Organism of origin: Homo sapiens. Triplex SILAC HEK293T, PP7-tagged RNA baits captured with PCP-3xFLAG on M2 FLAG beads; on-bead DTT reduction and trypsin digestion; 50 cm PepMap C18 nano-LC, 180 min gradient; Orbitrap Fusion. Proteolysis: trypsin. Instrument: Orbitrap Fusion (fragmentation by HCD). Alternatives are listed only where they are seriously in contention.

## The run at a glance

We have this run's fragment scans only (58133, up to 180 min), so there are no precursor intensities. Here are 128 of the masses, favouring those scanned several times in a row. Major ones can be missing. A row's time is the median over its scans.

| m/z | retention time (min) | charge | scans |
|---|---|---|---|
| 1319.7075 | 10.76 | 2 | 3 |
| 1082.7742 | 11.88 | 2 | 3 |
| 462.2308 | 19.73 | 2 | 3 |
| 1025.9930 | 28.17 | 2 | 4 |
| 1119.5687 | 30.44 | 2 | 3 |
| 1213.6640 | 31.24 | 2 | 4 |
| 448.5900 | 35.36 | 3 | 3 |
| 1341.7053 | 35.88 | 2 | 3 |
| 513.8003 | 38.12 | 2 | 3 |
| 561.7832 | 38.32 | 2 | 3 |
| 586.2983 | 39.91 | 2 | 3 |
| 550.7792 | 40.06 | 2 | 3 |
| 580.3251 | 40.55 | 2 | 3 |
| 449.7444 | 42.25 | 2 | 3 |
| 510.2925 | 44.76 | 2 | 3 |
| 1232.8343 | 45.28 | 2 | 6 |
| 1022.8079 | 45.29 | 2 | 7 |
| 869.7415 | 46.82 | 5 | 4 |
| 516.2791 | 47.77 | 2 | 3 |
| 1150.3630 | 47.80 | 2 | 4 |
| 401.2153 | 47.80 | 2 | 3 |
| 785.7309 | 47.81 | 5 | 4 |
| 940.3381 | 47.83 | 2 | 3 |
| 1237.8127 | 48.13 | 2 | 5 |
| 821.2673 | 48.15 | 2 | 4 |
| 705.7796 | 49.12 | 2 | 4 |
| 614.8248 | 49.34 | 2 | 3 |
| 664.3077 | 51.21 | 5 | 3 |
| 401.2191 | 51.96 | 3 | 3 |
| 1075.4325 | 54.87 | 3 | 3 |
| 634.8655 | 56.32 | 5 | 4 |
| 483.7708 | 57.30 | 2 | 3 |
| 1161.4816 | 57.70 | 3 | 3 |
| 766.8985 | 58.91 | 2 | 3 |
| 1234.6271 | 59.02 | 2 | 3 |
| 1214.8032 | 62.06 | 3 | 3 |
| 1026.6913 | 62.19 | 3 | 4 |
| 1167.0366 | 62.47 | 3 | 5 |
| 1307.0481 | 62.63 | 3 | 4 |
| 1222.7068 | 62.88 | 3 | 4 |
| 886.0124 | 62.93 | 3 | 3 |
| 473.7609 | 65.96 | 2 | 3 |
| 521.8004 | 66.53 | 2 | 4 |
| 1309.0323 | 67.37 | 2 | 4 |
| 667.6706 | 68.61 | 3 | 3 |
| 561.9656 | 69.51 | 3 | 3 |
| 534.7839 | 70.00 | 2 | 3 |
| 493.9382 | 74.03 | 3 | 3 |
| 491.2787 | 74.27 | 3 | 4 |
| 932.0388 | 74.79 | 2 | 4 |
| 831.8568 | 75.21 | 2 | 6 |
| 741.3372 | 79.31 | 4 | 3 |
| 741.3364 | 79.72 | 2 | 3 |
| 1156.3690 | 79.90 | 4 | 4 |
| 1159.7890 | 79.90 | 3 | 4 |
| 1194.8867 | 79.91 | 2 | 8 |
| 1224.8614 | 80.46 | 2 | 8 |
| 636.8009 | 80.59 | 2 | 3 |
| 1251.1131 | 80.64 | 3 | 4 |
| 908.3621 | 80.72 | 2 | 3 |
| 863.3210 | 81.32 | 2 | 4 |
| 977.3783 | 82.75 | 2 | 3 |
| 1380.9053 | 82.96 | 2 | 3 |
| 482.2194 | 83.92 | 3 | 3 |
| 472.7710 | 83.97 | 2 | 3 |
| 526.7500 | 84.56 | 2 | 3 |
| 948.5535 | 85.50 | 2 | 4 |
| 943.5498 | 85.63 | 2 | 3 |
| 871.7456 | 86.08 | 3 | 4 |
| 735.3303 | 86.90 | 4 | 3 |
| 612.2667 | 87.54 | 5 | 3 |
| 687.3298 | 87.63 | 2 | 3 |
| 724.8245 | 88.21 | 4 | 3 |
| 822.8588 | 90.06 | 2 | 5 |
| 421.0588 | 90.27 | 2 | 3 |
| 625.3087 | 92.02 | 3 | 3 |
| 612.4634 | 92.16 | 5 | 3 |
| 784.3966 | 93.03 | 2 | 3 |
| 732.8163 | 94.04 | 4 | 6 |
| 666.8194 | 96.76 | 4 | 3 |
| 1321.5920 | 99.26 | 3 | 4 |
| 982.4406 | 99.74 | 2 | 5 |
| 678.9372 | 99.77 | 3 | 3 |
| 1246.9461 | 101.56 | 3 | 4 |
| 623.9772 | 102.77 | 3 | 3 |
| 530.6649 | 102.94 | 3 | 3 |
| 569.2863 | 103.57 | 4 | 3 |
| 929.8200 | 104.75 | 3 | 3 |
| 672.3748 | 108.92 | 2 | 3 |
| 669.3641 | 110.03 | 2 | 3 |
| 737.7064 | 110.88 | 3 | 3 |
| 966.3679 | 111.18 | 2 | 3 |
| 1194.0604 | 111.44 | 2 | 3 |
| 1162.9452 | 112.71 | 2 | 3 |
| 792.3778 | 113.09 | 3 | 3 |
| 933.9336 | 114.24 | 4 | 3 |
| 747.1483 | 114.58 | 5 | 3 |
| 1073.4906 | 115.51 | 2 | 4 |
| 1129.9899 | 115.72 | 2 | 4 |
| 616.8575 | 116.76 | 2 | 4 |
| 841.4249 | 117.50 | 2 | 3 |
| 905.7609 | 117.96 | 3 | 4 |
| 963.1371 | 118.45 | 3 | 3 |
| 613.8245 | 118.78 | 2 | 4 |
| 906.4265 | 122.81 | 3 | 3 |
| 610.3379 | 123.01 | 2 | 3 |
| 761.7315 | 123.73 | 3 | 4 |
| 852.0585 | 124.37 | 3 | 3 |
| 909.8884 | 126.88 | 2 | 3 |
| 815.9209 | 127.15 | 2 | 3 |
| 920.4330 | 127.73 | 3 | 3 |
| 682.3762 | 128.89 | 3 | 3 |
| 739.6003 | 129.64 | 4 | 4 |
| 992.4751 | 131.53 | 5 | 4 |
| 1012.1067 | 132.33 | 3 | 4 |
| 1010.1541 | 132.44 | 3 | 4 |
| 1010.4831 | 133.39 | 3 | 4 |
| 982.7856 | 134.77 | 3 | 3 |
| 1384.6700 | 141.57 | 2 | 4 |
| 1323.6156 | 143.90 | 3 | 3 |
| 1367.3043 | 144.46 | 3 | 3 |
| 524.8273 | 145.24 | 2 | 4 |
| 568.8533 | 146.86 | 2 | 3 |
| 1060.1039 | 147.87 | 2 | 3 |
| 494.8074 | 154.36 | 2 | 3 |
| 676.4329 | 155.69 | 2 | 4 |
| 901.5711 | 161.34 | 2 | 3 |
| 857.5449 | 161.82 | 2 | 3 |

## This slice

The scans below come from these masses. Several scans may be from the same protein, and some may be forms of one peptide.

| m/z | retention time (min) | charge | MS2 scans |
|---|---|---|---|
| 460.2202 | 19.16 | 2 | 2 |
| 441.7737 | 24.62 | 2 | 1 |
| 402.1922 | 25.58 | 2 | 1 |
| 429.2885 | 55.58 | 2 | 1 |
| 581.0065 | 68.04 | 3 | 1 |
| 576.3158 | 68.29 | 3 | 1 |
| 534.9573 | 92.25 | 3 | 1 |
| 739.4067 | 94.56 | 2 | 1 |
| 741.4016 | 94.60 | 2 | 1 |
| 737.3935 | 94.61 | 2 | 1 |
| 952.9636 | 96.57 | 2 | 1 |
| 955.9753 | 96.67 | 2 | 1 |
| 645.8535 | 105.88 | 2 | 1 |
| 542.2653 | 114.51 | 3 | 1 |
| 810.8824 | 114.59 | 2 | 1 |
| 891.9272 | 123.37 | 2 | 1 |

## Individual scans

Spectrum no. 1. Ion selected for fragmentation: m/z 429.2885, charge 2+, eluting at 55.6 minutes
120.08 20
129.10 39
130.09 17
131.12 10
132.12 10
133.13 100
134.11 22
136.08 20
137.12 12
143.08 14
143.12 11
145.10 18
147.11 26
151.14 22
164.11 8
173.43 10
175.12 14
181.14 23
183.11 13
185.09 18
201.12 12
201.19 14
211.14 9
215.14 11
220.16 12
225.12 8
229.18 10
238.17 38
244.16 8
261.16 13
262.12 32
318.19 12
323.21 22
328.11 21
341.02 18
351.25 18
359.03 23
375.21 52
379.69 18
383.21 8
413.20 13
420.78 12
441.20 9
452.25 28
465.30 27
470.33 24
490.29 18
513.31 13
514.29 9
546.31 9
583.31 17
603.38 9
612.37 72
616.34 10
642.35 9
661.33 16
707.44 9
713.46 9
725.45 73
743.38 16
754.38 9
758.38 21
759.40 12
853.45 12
ID: K(+4)LFNLSK(+4)
Confidence in the match: firm
Labelled peaks:
  120.08 F immonium
  133.13 y1-H2O
  134.11 y1-NH3
  151.14 y1
  220.16 y2-H2O
  229.18 b2-NH3
  238.17 y2
  351.25 y3
  375.21 int(LFN)
  420.78 parent-NH3++
  465.30 y4
  490.29 b4-NH3
  603.38 b5-NH3
  612.37 y5
  707.44 b6
  725.45 y6

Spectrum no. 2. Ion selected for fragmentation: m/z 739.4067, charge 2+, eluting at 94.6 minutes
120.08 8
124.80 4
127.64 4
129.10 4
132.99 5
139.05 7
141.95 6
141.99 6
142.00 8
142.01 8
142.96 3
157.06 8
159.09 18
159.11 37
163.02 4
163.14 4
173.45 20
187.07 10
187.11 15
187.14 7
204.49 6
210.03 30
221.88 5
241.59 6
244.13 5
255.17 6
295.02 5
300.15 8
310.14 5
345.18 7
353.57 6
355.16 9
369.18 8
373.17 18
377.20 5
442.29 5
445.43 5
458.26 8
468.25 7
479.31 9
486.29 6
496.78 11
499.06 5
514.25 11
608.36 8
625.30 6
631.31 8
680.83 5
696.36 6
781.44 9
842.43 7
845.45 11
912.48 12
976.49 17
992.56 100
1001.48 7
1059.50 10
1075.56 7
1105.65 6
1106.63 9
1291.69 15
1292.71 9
ID: SVGELPSTVESLQK(+4)
Confidence in the match: fair
Labelled peaks:
  159.11 a2
  187.11 b2
  244.13 b3
  300.15 int(GEL)
  345.18 a4
  355.16 b4-H2O
  373.17 b4
  468.25 b5-H2O
  479.31 y4
  496.78 y9++
  514.25 int(PSTVE)
  608.36 y5
  992.56 y9
  1105.65 y10
  1291.69 y12

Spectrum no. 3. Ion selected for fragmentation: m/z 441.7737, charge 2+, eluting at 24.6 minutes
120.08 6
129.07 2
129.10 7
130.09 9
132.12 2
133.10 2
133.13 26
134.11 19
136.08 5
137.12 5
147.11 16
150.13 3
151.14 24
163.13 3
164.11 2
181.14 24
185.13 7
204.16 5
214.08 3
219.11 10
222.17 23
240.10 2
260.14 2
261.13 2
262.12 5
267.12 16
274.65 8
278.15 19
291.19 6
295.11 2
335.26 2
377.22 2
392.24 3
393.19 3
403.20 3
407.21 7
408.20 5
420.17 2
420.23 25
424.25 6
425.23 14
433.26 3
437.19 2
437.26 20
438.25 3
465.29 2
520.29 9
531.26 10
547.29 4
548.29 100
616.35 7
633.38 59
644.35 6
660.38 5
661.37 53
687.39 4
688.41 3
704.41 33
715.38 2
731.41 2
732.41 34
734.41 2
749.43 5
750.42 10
ID: R(+6)QEQIAK(+4)
Confidence in the match: firm
Labelled peaks:
  133.13 y1-H2O
  134.11 y1-NH3
  151.14 y1
  185.13 int(IA)
  204.16 y2-H2O
  222.17 y2
  274.65 b4++
  291.19 b2
  335.26 y3
  392.24 a3
  403.20 b3-NH3
  420.23 b3
  433.26 parent-NH3++
  520.29 a4
  531.26 b4-NH3
  548.29 b4
  633.38 a5
  644.35 b5-NH3
  661.37 b5
  704.41 a6
  715.38 b6-NH3
  732.41 b6

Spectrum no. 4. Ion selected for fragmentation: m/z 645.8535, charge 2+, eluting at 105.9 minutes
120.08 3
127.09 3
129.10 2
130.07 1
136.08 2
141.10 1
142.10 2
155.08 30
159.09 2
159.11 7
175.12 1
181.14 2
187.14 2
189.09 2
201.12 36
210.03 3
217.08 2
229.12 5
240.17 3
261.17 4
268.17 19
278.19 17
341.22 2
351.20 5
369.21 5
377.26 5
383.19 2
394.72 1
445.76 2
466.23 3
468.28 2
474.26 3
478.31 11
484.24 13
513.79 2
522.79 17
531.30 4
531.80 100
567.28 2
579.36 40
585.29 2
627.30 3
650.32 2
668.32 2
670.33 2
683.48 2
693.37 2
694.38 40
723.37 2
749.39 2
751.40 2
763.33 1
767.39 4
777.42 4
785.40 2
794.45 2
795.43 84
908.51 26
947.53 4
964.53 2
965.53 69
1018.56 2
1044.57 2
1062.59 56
ID: DIPGLTDTTVPR(+6)
Confidence in the match: firm
Labelled peaks:
  127.09 int(PG-CO)
  155.08 int(PG)
  181.14 y1
  189.09 int(TD-CO)
  201.12 a2
  217.08 int(TD)
  229.12 b2
  261.17 y2-NH3
  268.17 int(IPG)
  278.19 y2
  369.21 int(PGLT)
  377.26 y3
  383.19 b4
  445.76 y8-H2O++
  474.26 y9-H2O++
  478.31 y4
  484.24 int(PGLTD)
  522.79 y10-H2O++
  531.80 y10++
  579.36 y5
  585.29 int(PGLTDT)
  694.38 y6
  777.42 y7-H2O
  795.43 y7
  908.51 y8
  947.53 y9-H2O
  965.53 y9
  1062.59 y10

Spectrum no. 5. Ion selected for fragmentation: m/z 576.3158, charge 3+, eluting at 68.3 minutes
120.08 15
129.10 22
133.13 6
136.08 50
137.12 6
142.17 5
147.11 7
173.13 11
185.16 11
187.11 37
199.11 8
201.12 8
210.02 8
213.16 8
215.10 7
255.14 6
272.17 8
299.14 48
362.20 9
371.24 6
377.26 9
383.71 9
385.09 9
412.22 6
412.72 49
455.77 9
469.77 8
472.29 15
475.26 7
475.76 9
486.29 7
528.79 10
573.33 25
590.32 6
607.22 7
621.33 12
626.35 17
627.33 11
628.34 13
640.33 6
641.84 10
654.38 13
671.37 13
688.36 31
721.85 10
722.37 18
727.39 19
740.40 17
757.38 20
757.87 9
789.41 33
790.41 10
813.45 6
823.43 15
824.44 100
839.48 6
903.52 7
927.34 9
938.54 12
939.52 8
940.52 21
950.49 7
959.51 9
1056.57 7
ID: KGEKDIPGLTDTTVPR
Confidence in the match: firm
Labelled peaks:
  255.14 y2-NH3
  272.17 y2
  371.24 y3
  469.77 b9++
  472.29 y4
  528.79 y10++
  573.33 y5
  628.34 b12++
  671.37 b6
  688.36 y6
  789.41 y7
  938.54 b9
  959.51 y9
  1056.57 y10

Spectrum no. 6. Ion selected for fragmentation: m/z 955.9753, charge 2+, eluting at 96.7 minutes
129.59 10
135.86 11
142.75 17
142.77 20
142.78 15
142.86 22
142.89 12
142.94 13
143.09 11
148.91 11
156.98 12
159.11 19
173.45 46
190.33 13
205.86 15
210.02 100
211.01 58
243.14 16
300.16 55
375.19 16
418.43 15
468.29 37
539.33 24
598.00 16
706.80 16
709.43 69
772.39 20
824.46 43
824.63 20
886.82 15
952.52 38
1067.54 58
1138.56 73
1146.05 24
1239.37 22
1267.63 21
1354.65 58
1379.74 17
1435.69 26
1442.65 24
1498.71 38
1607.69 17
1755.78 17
ID: LEGLGSSEADQDGLASTVR(+6)
Confidence in the match: firm
Labelled peaks:
  243.14 b2
  300.16 b3
  468.29 y4
  539.33 y5
  709.43 y7
  824.46 y8
  952.52 y9
  1067.54 y10
  1267.63 y12
  1354.65 y13
  1498.71 y15

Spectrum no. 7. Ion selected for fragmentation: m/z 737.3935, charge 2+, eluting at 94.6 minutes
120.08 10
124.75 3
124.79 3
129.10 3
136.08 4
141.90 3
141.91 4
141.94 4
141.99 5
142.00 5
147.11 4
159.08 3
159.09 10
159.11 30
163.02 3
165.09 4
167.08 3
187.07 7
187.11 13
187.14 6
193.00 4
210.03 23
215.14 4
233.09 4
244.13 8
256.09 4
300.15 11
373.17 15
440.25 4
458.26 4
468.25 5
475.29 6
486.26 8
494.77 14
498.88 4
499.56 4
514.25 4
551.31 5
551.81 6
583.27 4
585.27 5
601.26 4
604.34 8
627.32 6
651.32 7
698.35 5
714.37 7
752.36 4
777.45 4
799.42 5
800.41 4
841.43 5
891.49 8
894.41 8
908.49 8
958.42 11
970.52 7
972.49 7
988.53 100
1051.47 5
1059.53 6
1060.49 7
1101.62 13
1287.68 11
ID: SVGELPSTVESLQK
Confidence in the match: firm
Labelled peaks:
  129.10 y1-H2O
  147.11 y1
  159.08 int(GE-CO)
  159.11 a2
  187.07 int(GE)
  187.11 b2
  244.13 b3
  300.15 int(GEL)
  373.17 b4
  458.26 y4-NH3
  468.25 b5-H2O
  475.29 y4
  486.26 b5
  494.77 y9++
  514.25 int(PSTVE)
  551.31 y10++
  604.34 y5
  891.49 y8
  970.52 y9-H2O
  988.53 y9
  1101.62 y10
  1287.68 y12

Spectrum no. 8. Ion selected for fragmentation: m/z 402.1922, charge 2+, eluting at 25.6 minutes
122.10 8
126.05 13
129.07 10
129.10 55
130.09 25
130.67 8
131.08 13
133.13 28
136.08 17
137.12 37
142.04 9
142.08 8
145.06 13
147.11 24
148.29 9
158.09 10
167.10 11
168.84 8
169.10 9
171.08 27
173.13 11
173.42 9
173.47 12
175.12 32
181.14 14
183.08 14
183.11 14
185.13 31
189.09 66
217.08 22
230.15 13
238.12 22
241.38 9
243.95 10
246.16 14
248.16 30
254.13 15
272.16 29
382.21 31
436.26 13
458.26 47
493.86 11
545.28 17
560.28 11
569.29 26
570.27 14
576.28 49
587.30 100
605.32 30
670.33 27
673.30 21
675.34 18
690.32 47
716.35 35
ID: SEESVSR(+10)
Confidence in the match: firm
Labelled peaks:
  185.13 y1
  189.09 a2
  217.08 b2
  272.16 y2
  458.26 y4
  569.29 y5-H2O
  570.27 y5-NH3
  587.30 y5
  716.35 y6

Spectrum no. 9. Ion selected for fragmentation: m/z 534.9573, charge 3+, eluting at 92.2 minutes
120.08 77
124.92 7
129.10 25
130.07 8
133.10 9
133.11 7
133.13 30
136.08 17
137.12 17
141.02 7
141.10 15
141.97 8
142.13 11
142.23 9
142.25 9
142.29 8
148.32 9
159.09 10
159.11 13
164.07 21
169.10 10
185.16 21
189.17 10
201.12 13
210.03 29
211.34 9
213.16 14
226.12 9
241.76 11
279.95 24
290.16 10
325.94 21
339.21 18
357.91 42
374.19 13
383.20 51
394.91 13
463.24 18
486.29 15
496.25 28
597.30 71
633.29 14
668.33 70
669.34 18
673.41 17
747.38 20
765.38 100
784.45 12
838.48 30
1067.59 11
ID: MK(+4)LNISFPATGC(cam)QK(+4)
Confidence in the match: fair
Labelled peaks:
  120.08 F immonium
  133.13 y1-H2O
  141.10 int(PA-CO)
  169.10 int(PA)
  201.12 int(IS)
  374.19 y7-H2O++
  383.20 y7++
  496.25 y4
  597.30 y5
  668.33 y6
  673.41 b6-H2O
  747.38 y7-H2O
  765.38 y7
  838.48 b7

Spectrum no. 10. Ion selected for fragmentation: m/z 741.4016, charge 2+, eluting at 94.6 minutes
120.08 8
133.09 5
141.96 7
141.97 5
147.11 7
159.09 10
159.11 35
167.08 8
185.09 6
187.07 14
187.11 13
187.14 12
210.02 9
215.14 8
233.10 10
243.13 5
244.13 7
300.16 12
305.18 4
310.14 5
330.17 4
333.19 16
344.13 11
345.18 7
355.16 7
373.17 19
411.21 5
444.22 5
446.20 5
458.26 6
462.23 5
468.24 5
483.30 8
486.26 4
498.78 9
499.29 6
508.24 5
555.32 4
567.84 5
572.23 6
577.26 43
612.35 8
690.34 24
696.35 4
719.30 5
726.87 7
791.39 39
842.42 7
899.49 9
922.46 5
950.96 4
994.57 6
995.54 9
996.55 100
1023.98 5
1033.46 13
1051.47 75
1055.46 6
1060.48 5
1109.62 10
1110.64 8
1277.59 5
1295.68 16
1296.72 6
Against scan 7, this peptide measures about 8.02 Da heavier. Shared peaks include that scan's b2, b3 and b4. Moved by the same mass, divided by the ion's charge: scan 7's y4 to 483.30, y5 to 612.35, y8 to 899.49, y9 to 996.55, y9++ to 498.78.
ID: SVGELPSTVESLQK(+8)
Confidence in the match: firm
Labelled peaks:
  159.11 a2
  187.11 b2
  244.13 b3
  300.16 int(GEL)
  345.18 a4
  355.16 b4-H2O
  373.17 b4
  468.24 b5-H2O
  483.30 y4
  498.78 y9++
  555.32 y10++
  612.35 y5
  899.49 y8
  996.55 y9
  1109.62 y10
  1295.68 y12

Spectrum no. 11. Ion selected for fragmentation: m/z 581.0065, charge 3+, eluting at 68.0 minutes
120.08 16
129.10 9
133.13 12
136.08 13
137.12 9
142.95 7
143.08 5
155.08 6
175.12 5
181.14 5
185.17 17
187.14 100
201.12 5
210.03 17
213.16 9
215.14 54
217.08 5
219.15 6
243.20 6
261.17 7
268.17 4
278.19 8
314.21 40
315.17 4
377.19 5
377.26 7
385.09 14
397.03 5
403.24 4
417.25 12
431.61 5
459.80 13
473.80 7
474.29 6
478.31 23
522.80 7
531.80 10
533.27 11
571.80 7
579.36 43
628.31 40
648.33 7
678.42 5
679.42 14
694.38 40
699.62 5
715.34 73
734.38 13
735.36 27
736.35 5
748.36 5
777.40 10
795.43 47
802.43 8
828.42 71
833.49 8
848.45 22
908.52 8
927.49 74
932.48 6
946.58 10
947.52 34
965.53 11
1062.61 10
Compared with scan 4, this peptide measures about 450.31 Da heavier. Shared peaks include that scan's y4, y5, y6, y7, y8, y9, y10 and y10++. Moved by the same mass: that scan's b2 to 679.42 (b6 here), b4 to 833.49 (b8 here).
ID: K(+4)GEK(+4)DIPGLTDTTVPR(+6)
Confidence in the match: firm
Labelled peaks:
  181.14 y1
  261.17 y2-NH3
  278.19 y2
  377.19 int(EK(+4)D)
  377.26 y3
  417.25 b8++
  473.80 b9++
  478.31 y4
  522.80 y10-H2O++
  531.80 y10++
  579.36 y5
  679.42 b6
  694.38 y6
  795.43 y7
  833.49 b8
  908.52 y8
  946.58 b9
  947.52 y9-H2O
  965.53 y9
  1062.61 y10

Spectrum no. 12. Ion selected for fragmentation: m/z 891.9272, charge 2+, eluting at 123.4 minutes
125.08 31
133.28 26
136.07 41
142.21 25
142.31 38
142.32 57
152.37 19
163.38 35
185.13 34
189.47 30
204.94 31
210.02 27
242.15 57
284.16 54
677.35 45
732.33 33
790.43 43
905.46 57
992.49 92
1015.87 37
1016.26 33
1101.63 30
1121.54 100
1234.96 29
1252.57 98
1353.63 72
ID: STLQTMESDIYTEVR(+10)
Confidence in the match: firm
Labelled peaks:
  136.07 Y immonium
  185.13 y1
  284.16 b3-H2O
  677.35 y5
  732.33 y12-H2O++
  790.43 y6
  905.46 y7
  992.49 y8
  1121.54 y9
  1252.57 y10
  1353.63 y11

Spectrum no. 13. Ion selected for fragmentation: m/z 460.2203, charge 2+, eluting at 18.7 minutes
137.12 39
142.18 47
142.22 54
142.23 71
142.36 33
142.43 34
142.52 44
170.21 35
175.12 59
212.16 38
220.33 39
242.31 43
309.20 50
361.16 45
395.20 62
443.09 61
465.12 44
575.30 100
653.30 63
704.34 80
ID: SQEHEQR(+6)
Confidence in the match: firm
Labelled peaks:
  309.20 y2
  575.30 y4
  704.34 y5

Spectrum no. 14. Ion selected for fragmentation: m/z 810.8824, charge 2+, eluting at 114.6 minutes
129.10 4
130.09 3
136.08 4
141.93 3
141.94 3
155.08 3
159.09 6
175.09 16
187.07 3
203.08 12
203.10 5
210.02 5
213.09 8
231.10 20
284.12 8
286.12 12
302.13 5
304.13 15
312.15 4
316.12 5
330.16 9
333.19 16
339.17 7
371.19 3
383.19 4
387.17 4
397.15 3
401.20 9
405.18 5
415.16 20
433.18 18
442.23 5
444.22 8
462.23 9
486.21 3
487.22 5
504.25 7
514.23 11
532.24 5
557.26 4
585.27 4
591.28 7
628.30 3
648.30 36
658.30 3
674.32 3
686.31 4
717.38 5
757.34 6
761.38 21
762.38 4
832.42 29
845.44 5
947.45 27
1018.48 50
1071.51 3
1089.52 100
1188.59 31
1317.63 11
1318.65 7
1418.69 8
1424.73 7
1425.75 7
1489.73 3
ID: MATEVAADALGEEWK
Confidence in the match: firm
Labelled peaks:
  129.10 y1-H2O
  130.09 y1-NH3
  159.09 W immonium
  175.09 a2
  187.07 int(AD)
  203.08 b2
  203.10 int(TE-CO)
  213.09 int(TE-H2O)
  231.10 int(TE)
  284.12 int(ATE-H2O)
  286.12 b3-H2O
  302.13 int(ATE)
  304.13 b3
  312.15 int(TEV-H2O)
  330.16 int(TEV)
  333.19 y2
  371.19 int(EVAA)
  401.20 int(ATEV)
  405.18 a4
  415.16 b4-H2O
  433.18 b4
  444.22 y3-H2O
  462.23 y3
  504.25 a5
  514.23 b5-H2O
  532.24 b5
  585.27 b6-H2O
  591.28 y4
  648.30 y5
  674.32 b7
  761.38 y6
  832.42 y7
  947.45 y8
  1018.48 y9
  1071.51 y10-H2O
  1089.52 y10
  1188.59 y11
  1317.63 y12
  1418.69 y13
  1489.73 y14

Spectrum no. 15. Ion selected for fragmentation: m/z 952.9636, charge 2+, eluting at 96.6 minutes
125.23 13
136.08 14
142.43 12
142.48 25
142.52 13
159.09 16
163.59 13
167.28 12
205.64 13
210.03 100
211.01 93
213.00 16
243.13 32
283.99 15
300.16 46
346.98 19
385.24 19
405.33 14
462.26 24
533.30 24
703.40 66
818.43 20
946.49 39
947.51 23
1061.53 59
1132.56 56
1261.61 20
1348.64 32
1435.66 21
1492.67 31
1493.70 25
Compared with scan 6, this peptide measures about 6.02 Da lighter. Recurring here: that scan's b2 and b3. Moved by the same mass: scan 6's y4 to 462.26, y5 to 533.30, y7 to 703.40, y8 to 818.43, y9 to 946.49.
ID: LEGLGSSEADQDGLASTVR
Confidence in the match: firm
Labelled peaks:
  243.13 b2
  300.16 b3
  462.26 y4
  533.30 y5
  703.40 y7
  818.43 y8
  946.49 y9
  1061.53 y10
  1132.56 y11
  1261.61 y12
  1348.64 y13
  1435.66 y14
  1492.67 y15

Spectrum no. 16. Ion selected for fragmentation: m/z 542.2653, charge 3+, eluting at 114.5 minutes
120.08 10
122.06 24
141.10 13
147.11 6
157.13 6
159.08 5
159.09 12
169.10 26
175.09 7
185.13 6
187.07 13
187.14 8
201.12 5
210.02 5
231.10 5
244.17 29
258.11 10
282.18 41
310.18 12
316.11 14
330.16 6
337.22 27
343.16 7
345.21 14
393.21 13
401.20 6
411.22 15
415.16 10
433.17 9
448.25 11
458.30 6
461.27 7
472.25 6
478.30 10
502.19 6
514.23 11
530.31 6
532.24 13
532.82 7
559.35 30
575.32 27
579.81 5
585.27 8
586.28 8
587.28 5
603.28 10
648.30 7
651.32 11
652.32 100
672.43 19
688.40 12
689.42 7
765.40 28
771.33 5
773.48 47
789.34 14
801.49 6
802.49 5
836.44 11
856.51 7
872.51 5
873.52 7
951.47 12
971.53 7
Relative to scan 14, this peptide measures about 4.02 Da heavier. Recurring here: that scan's b4 and b5. Moved by the same mass: that scan's y2 to 337.22, y5 to 652.32, y6 to 765.40, y7 to 836.44, y8 to 951.47.
ID: MATEVAADALGEEWK(+4)
Confidence in the match: firm
Labelled peaks:
  159.09 W immonium
  175.09 a2
  258.11 int(AAD)
  316.11 int(GEE)
  330.16 int(TEV)
  337.22 y2
  401.20 int(ATEV)
  415.16 b4-H2O
  433.17 b4
  448.25 y3-H2O
  502.19 int(GEEW)
  514.23 b5-H2O
  532.24 b5
  585.27 b6-H2O
  603.28 b6
  652.32 y5
  765.40 y6
  771.33 b8-H2O
  789.34 b8
  836.44 y7
  951.47 y8

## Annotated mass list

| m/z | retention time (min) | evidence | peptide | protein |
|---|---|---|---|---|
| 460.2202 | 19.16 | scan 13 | SQEHEQR(+6) | CKAP4 |
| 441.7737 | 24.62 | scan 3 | R(+6)QEQIAK(+4) | RPS6 |
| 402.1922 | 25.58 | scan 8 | SEESVSR(+10) | CKAP4 |
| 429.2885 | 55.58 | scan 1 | K(+4)LFNLSK(+4) | RPS6 |
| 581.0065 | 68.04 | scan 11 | K(+4)GEK(+4)DIPGLTDTTVPR(+6) | RPS6 |
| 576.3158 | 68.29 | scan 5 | KGEKDIPGLTDTTVPR | RPS6 |
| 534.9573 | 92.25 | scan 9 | MK(+4)LNISFPATGC(cam)QK(+4) (uncertain) | RPS6, if the peptide is right |
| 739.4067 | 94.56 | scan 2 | SVGELPSTVESLQK(+4) (uncertain) | CKAP4, if the peptide is right |
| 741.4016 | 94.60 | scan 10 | SVGELPSTVESLQK(+8) | CKAP4 |
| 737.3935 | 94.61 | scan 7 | SVGELPSTVESLQK | CKAP4 |
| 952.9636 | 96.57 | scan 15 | LEGLGSSEADQDGLASTVR | CKAP4 |
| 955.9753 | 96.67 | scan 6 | LEGLGSSEADQDGLASTVR(+6) | CKAP4 |
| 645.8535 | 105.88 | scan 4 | DIPGLTDTTVPR(+6) | RPS6 |
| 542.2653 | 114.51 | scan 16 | MATEVAADALGEEWK(+4) | RPS6 |
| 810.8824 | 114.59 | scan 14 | MATEVAADALGEEWK | RPS6 |
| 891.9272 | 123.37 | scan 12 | STLQTMESDIYTEVR(+10) | CKAP4 |

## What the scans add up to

- Scans 1, 3, 4, 5, 11, 14 and 16: 5 peptides of Small ribosomal subunit protein eS6 (RPS6, P62753). These scans cover residues 32-46, 116-131, 143-149 and 224-230 of its 249 residues. Scan 9 may belong here too.
- Scans 6, 7, 8, 10, 12, 13 and 15: 5 peptides of Cytoskeleton-associated protein 4 (CKAP4, Q07065). These scans cover residues 312-326, 359-365, 441-447, 455-473 and 492-505 of its 602 residues. Scan 2 may belong here too.